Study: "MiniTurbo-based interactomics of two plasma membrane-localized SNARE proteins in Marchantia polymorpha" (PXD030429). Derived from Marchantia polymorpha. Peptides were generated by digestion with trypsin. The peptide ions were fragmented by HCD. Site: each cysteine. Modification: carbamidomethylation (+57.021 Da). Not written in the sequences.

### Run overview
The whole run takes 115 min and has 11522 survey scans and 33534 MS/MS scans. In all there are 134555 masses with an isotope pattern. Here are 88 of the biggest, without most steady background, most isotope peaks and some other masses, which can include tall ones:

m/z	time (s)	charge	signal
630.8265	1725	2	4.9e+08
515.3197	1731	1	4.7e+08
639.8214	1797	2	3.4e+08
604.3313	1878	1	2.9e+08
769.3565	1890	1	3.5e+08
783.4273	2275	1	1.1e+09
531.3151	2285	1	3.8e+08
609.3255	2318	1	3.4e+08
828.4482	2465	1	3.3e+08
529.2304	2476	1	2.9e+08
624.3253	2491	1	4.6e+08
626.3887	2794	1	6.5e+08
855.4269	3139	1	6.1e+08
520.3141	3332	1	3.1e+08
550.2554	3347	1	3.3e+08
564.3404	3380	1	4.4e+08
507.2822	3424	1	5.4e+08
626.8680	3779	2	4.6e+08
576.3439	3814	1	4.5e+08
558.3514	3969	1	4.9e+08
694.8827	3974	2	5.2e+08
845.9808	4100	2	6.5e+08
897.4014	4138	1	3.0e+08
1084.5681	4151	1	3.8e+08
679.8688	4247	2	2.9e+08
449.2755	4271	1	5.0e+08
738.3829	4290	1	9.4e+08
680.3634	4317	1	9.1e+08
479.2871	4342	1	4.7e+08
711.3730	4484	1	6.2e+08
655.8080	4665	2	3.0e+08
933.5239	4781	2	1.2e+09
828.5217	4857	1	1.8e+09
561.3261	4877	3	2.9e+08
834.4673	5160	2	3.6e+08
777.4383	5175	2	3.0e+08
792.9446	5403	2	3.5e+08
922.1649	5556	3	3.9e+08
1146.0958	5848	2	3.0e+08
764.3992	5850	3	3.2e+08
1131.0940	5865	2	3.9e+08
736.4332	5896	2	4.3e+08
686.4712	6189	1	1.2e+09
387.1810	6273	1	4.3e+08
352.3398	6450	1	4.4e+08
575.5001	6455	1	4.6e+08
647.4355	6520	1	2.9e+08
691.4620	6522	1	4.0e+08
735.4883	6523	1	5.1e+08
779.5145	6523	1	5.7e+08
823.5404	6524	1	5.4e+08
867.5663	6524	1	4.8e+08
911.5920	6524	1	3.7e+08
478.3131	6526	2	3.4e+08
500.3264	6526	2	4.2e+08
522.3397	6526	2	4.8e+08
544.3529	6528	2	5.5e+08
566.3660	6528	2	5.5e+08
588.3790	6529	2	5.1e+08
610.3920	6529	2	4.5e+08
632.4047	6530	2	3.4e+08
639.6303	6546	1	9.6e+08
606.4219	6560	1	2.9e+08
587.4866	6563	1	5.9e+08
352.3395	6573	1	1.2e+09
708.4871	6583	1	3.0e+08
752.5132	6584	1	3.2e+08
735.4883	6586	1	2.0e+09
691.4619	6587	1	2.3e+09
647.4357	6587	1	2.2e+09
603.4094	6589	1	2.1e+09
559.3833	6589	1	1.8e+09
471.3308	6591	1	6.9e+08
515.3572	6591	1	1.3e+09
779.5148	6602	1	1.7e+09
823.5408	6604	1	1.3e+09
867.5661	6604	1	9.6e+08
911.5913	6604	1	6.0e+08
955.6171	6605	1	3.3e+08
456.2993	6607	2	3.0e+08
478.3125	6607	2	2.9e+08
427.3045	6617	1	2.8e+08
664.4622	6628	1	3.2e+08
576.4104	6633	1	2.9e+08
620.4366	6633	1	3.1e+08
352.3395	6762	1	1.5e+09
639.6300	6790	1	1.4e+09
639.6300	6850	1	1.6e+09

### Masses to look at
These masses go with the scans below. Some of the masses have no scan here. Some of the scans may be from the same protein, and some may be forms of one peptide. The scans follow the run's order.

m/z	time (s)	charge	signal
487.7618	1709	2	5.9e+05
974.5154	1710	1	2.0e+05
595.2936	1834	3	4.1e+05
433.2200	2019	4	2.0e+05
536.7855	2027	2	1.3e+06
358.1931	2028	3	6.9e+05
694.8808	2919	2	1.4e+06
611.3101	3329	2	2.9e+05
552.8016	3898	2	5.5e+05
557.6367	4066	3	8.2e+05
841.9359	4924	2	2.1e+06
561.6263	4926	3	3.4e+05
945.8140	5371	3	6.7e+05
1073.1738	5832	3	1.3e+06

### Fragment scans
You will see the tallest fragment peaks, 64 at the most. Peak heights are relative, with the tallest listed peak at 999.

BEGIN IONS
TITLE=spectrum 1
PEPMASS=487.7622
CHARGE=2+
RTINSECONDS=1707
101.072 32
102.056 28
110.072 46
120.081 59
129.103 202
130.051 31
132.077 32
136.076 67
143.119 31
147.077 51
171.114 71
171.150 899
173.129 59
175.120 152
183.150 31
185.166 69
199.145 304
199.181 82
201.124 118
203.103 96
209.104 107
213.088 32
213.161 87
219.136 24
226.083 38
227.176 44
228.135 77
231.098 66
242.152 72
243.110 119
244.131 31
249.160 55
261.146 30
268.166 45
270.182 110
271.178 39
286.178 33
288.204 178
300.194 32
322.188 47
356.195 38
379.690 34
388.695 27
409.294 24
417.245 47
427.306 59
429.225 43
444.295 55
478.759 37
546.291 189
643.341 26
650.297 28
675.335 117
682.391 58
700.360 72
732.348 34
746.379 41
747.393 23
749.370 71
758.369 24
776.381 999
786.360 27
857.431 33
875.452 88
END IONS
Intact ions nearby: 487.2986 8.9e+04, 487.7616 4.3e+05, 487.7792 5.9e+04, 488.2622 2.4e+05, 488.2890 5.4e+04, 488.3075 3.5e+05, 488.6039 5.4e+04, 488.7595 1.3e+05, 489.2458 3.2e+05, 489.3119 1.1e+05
Interpretation: VVTEEEIR
Estimated confidence: 0.99
Protein: CYTH domain-containing protein (MARPO_0030s0147, A0A2R6X8K2)
Ion assignments:
102.056 immonium E
171.150 a2
173.129 VT-CO internal
175.120 y1
199.145 b2
201.124 VT internal
203.103 TE-CO internal
213.088 TE-H2O internal
231.098 TE internal
271.178 y2-NH3
288.204 y2
300.194 b3
379.690 y6-H2O 2+
388.695 y6 2+
417.245 y3
429.225 y7-H2O 2+
478.759 parent-H2O 2+
546.291 y4
675.335 y5
758.369 y6-H2O
776.381 y6
875.452 y7

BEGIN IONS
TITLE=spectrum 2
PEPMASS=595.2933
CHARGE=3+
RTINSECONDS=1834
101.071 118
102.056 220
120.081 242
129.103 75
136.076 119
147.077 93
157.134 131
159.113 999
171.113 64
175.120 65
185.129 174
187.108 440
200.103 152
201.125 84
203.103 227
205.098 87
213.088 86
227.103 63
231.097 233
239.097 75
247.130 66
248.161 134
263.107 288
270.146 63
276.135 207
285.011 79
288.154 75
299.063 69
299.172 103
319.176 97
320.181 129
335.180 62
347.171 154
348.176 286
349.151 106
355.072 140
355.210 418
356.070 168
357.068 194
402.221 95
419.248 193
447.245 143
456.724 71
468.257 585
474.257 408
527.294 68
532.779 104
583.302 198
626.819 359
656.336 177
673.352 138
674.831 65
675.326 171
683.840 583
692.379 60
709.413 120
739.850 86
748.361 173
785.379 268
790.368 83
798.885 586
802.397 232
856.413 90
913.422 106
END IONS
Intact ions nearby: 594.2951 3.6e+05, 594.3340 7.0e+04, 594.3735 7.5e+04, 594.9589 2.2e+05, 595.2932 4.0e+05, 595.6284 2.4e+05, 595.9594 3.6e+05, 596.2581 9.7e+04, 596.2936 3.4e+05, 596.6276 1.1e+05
Interpretation: SVTENSTEPEPPRPSR as its M+1 isotope
Estimated confidence: 0.99
Protein: CYTH domain-containing protein (MARPO_0030s0147, A0A2R6X8K2)
Ion assignments:
102.056 immonium E
159.113 a2
175.120 y1
187.108 b2
201.125 VT internal
203.103 TE-CO internal
213.088 TE-H2O internal
227.103 EP internal
231.097 TE internal
270.146 b3-H2O
288.154 b3
355.210 y6 2+
468.257 y8 2+
532.779 y9 2+
583.302 y10 2+
626.819 y11 2+
674.831 y12-H2O 2+
675.326 y12-NH3 2+
683.840 y12 2+
692.379 y6-NH3
709.413 y6
739.850 y13-NH3 2+
748.361 y13 2+
790.368 y14-NH3 2+
798.885 y14 2+

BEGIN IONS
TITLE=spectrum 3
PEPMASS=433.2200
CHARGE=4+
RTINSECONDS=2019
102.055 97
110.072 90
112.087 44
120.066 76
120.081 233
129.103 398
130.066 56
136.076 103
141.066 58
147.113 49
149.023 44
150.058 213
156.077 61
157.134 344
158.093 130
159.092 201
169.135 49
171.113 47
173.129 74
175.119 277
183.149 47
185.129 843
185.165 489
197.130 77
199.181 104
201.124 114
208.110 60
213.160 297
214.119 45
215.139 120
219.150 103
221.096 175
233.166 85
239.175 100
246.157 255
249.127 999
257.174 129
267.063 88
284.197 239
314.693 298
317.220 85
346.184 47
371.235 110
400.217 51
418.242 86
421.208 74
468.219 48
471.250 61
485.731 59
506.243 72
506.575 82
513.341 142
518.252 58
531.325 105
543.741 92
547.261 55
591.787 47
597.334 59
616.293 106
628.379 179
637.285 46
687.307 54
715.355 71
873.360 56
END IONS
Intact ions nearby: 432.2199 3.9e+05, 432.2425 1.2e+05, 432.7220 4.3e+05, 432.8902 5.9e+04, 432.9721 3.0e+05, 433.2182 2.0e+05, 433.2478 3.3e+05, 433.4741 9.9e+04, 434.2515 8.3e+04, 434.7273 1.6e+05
Interpretation: N[+0.9840]ADQARDTDLPLKDR as its M+1 isotope
Estimated confidence: 0.65
Alternative assignments: NADQ[+0.9840]ARDTDLPLKDR as its M+1 isotope (confidence 0.10)
Protein: Uncharacterized protein (AXG93_2294s1090, A0A176WFB3), if the peptide is right
Ion assignments under the best match:
112.087 immonium R-NH3
158.093 y1-NH3
175.119 y1
314.693 y5 2+
371.235 y6 2+
418.242 y3
531.325 y4
628.379 y5

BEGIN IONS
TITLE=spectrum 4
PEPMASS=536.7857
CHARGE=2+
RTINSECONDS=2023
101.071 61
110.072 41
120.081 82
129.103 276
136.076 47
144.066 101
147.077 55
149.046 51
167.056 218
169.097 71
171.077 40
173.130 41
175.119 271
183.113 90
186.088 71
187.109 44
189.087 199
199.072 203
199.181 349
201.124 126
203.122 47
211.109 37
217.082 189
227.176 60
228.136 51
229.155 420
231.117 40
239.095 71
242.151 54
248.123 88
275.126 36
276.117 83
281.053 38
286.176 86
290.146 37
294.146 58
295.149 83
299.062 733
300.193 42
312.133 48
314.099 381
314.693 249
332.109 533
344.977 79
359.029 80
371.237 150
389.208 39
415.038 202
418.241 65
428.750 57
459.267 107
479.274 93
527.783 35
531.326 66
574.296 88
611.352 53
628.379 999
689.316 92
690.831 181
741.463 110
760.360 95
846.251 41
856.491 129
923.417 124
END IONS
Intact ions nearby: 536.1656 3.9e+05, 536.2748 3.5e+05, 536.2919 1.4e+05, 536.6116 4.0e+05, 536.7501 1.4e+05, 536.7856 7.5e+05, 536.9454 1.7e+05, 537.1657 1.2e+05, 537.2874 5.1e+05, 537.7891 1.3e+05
Interpretation: DTDLPLKDR
Estimated confidence: 0.99
Protein: Uncharacterized protein (AXG93_2294s1090, A0A176WFB3)
Ion assignments:
175.119 y1
189.087 a2
199.072 b2-H2O
217.082 b2
290.146 y2
314.099 b3-H2O
314.693 y5 2+
332.109 b3
371.237 y6 2+
418.241 y3
428.750 y7 2+
479.274 y8 2+
527.783 parent-H2O 2+
531.326 y4
611.352 y5-NH3
628.379 y5
741.463 y6
856.491 y7

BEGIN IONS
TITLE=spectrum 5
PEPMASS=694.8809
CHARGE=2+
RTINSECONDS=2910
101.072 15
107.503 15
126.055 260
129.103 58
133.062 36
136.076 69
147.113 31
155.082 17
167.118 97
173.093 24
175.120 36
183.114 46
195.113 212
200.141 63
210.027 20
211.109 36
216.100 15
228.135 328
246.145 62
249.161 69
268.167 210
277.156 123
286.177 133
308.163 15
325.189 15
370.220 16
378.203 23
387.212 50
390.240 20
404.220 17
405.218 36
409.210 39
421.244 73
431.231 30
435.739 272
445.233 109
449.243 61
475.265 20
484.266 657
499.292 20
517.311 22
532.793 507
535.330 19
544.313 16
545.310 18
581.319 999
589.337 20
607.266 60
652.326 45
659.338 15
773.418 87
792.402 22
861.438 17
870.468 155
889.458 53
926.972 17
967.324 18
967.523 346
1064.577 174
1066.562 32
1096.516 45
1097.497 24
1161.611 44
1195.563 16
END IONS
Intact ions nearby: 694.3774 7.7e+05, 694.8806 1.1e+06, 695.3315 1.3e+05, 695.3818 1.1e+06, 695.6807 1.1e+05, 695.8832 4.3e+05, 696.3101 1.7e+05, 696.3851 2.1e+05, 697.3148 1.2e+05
Interpretation: LNPPPPPSGGLGGTK
Estimated confidence: 0.99
Protein: Uncharacterized protein (AXG93_2294s1090, A0A176WFB3)
Ion assignments:
129.103 y1-H2O
147.113 y1
167.118 PP-CO internal
195.113 PP internal
200.141 a2
211.109 b2-NH3
216.100 GGT internal
228.135 b2
308.163 b3-NH3
325.189 b3
387.212 y9 2+
405.218 b4-NH3
435.739 y10 2+
475.265 y11-H2O 2+
484.266 y11 2+
532.793 y12 2+
581.319 y13 2+
589.337 y7
659.338 y8-NH3
773.418 y9
870.468 y10
967.523 y11
1064.577 y12
1066.562 b12-H2O

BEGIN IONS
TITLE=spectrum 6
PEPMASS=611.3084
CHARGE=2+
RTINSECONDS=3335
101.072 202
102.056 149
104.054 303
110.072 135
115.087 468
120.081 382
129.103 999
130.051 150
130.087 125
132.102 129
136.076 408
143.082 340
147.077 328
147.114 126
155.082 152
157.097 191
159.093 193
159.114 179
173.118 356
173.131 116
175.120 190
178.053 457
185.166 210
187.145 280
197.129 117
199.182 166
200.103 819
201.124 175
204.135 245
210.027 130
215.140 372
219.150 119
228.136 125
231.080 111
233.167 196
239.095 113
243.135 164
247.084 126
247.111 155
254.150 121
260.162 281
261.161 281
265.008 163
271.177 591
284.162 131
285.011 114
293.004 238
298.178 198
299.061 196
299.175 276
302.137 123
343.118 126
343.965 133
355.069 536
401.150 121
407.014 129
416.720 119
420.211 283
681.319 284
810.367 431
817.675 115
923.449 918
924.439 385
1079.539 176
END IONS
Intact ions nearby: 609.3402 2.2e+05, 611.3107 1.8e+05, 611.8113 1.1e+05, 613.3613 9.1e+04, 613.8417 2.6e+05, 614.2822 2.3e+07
Interpretation: AAGVLENFSEGK
Estimated confidence: 0.99
Protein: B12D protein (Mp_3g04470, A0AAF6AXE0)
Ion assignments:
102.056 immonium E
115.087 a2
120.081 immonium F
129.103 y1-H2O
130.087 y1-NH3
143.082 b2
147.114 y1
200.103 b3
204.135 y2
228.136 AGV internal
271.177 a4
299.175 b4
420.211 y4
681.319 y6
810.367 y7
923.449 y8
1079.539 y10

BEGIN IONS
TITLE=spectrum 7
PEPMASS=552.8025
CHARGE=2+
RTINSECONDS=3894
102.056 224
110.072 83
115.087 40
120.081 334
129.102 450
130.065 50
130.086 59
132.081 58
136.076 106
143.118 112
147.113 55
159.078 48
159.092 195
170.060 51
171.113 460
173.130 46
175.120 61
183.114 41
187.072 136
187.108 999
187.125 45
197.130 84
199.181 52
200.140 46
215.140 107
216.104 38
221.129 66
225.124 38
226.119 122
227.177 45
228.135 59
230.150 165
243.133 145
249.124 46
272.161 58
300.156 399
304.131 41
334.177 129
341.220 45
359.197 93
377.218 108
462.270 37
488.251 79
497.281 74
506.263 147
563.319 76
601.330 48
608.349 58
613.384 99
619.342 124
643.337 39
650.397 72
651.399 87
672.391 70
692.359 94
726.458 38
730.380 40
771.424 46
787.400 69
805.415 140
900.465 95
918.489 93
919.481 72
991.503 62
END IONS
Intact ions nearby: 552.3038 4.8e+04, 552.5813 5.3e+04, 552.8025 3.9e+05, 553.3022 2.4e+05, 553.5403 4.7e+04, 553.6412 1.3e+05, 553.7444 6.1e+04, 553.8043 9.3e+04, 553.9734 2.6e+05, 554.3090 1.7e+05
Interpretation: LGELETKFPA
Estimated confidence: 0.99
Protein: CYTH domain-containing protein (MARPO_0030s0147, A0A2R6X8K2)
Ion assignments:
102.056 immonium E
120.081 immonium F
143.118 a2
159.078 GE-CO internal
171.113 b2
187.072 GE internal
187.108 y2
215.140 EL-CO internal
225.124 EL-H2O internal
230.150 TK internal
243.133 EL internal
272.161 a3
300.156 b3
334.177 y3
377.218 TKF internal
462.270 y4
506.263 ETKF internal
563.319 y5
643.337 b6
692.359 y6
771.424 b7
918.489 b8
991.503 y9

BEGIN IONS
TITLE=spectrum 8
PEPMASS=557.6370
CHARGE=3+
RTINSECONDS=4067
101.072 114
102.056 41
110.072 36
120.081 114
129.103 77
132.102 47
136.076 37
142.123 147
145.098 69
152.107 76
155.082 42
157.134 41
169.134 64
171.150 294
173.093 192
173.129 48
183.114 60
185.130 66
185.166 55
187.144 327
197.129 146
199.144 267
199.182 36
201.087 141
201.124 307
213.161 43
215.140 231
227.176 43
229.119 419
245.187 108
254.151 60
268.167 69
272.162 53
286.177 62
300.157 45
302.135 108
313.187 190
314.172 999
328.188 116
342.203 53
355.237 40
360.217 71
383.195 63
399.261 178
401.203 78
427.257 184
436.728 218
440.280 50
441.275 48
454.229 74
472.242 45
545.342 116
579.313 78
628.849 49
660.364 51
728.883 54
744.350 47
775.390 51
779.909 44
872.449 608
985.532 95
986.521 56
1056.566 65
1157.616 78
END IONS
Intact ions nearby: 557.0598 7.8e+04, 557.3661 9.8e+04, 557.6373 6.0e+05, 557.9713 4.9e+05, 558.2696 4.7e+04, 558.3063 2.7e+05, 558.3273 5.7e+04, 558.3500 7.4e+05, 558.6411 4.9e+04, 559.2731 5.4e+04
Interpretation: LTAEVTALPDDLREK
Estimated confidence: 0.99
Protein: CYTH domain-containing protein (MARPO_0030s0147, A0A2R6X8K2)
Ion assignments:
102.056 immonium E
129.103 y1-H2O
187.144 a2
197.129 b2-H2O
215.140 b2
254.151 VTA-H2O internal
268.167 b3-H2O
272.162 VTA internal
286.177 b3
300.157 AEV internal
302.135 TAE internal
401.203 TAEV internal
436.728 y7 2+
545.342 y4
579.313 y10 2+
628.849 y11 2+
660.364 y5
728.883 y13 2+
775.390 y6
872.449 y7
985.532 y8
1056.566 y9
1157.616 y10

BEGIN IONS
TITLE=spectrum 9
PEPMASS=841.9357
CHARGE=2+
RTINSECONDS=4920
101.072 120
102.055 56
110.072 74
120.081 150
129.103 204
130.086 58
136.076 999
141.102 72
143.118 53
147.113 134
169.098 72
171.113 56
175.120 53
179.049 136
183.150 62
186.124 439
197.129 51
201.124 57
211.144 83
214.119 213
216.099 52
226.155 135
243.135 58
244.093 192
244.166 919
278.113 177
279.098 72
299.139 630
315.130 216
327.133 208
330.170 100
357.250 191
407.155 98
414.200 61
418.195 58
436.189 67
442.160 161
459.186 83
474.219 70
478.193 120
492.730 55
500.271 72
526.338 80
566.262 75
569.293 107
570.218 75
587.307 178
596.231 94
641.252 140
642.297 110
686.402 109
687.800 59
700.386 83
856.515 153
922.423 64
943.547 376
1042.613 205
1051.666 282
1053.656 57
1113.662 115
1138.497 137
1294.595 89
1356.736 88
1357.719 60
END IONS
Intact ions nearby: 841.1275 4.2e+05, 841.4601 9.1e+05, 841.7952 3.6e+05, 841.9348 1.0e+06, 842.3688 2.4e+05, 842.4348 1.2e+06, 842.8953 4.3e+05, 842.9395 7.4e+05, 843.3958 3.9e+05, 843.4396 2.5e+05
Interpretation: YYDQAVSGISEIIPK
Estimated confidence: 0.99
Protein: Uncharacterized protein (AXG93_2294s1090, A0A176WFB3)
Ion assignments:
101.072 immonium Q
102.055 immonium E
129.103 y1-H2O
130.086 y1-NH3
136.076 immonium Y
143.118 AV-CO internal
147.113 y1
171.113 AV internal
183.150 IP-CO internal
201.124 IS internal
211.144 IP internal
216.099 DQ-CO internal
226.155 y2-H2O
243.135 EI internal
244.093 DQ internal
244.166 y2
279.098 YD internal
299.139 a2
315.130 DQA internal
327.133 b2
357.250 y3
407.155 YDQ internal
414.200 DQAV internal
442.160 b3
478.193 YDQA internal
570.218 b4
641.252 b5
686.402 y6
856.515 y8
943.547 y9
1042.613 y10
1113.662 y11
1356.736 y13

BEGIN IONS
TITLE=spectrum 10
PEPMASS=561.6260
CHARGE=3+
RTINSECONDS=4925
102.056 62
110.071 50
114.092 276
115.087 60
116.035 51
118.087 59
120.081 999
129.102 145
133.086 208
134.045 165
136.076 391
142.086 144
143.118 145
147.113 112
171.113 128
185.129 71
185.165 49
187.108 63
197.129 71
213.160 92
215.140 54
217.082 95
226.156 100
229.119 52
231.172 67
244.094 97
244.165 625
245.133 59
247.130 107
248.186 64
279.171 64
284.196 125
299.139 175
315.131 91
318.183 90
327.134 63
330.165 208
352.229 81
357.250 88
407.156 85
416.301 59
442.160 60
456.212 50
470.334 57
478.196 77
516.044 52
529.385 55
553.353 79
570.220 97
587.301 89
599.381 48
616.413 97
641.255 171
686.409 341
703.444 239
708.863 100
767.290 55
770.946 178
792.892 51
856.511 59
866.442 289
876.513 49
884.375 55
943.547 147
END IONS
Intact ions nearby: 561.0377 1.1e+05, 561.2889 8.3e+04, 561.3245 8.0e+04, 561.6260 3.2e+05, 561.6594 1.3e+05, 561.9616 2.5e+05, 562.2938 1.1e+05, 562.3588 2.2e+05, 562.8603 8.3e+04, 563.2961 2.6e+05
Same neutral mass as scan 9, at another charge and at about the same time. Recurring here: that scan's b4, b5, y1, y2, y3, y6, y8 and y9.
Interpretation: YYDQAVSGISEIIPK
Estimated confidence: 0.99
Protein: Uncharacterized protein (AXG93_2294s1090, A0A176WFB3)
Ion assignments:
102.056 immonium E
129.102 y1-H2O
136.076 immonium Y
147.113 y1
226.156 y2-H2O
244.165 y2
299.139 a2
315.131 DQA internal
327.134 b2
330.165 ISE internal
357.250 y3
407.156 YDQ internal
442.160 b3
470.334 y4
478.196 YDQA internal
570.220 b4
599.381 y5
641.255 b5
686.409 y6
856.511 y8
884.375 b8
943.547 y9

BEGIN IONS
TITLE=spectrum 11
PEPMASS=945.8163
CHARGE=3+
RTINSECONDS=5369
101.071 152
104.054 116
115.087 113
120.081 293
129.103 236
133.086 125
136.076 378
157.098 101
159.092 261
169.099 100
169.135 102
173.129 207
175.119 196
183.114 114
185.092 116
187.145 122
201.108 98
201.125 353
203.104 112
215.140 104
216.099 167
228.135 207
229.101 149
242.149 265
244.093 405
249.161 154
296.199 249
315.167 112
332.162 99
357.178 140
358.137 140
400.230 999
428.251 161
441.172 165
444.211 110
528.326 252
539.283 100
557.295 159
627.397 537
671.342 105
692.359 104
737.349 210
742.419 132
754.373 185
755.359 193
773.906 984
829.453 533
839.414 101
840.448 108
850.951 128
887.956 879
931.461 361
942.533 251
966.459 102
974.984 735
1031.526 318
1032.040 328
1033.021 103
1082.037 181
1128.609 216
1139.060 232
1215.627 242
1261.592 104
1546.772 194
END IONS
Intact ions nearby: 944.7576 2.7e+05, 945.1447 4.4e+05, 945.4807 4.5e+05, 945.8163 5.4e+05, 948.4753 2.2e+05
Interpretation: LSINENTISSPMPSFSWISDVKPGAR as its M+2 isotope
Estimated confidence: 0.99
Protein: CYTH domain-containing protein (MARPO_0030s0147, A0A2R6X8K2)
Ion assignments:
104.054 immonium M
120.081 immonium F
157.098 SP-CO internal
159.092 immonium W
173.129 a2
175.119 y1
183.114 b2-H2O
185.092 SP internal
187.145 TI-CO internal
201.108 PM-CO internal
201.125 b2
215.140 TI internal
216.099 NT internal
228.135 IN internal
229.101 PM internal
244.093 NE internal
296.199 b3-H2O
315.167 SIN internal
332.162 PSF internal
357.178 INE internal
358.137 NEN internal
400.230 y4
428.251 b4
444.211 SINE internal
528.326 y5
539.283 b5-H2O
557.295 b5
627.397 y6
671.342 b6
742.419 y7
754.373 b7-H2O
755.359 b7-NH3
773.906 y14 2+
829.453 y8
839.414 y15 2+
887.956 y16 2+
931.461 y17 2+
942.533 y9
966.459 y18-NH3 2+
974.984 y18 2+
1031.526 y19 2+
1082.037 y20 2+
1128.609 y10
1139.060 y21 2+
1215.627 y11
1546.772 y14

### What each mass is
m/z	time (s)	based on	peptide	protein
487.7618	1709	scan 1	VVTEEEIR	CYTH domain-containing protein (A0A2R6X8K2)
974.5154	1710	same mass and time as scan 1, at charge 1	VVTEEEIR	CYTH domain-containing protein (A0A2R6X8K2)
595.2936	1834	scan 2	SVTENSTEPEPPRPSR as its M+1 isotope	CYTH domain-containing protein (A0A2R6X8K2)
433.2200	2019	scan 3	N[+0.9840]ADQARDTDLPLKDR as its M+1 isotope (uncertain)	Uncharacterized protein (A0A176WFB3), if the peptide is right
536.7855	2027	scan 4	DTDLPLKDR	Uncharacterized protein (A0A176WFB3)
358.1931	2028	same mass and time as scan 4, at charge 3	DTDLPLKDR	Uncharacterized protein (A0A176WFB3)
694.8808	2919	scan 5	LNPPPPPSGGLGGTK	Uncharacterized protein (A0A176WFB3)
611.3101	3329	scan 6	AAGVLENFSEGK	B12D protein (A0AAF6AXE0)
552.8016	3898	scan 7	LGELETKFPA	CYTH domain-containing protein (A0A2R6X8K2)
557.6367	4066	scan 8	LTAEVTALPDDLREK	CYTH domain-containing protein (A0A2R6X8K2)
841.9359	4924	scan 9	YYDQAVSGISEIIPK	Uncharacterized protein (A0A176WFB3)
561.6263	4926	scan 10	YYDQAVSGISEIIPK	Uncharacterized protein (A0A176WFB3)
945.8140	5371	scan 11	LSINENTISSPMPSFSWISDVKPGAR as its M+2 isotope	CYTH domain-containing protein (A0A2R6X8K2)
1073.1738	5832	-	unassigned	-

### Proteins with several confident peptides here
- Scans 1, 2, 7, 8 and 11: 5 peptides of CYTH domain-containing protein (MARPO_0030s0147, A0A2R6X8K2). These scans cover residues 261-268, 416-456, 476-491 and 546-555 of its 696 residues.
- Scans 4, 5, 9 and 10: 3 peptides of Uncharacterized protein (AXG93_2294s1090, A0A176WFB3). These scans cover residues 85-99, 106-114 and 211-225 of its 227 residues. Scan 3 may belong here too.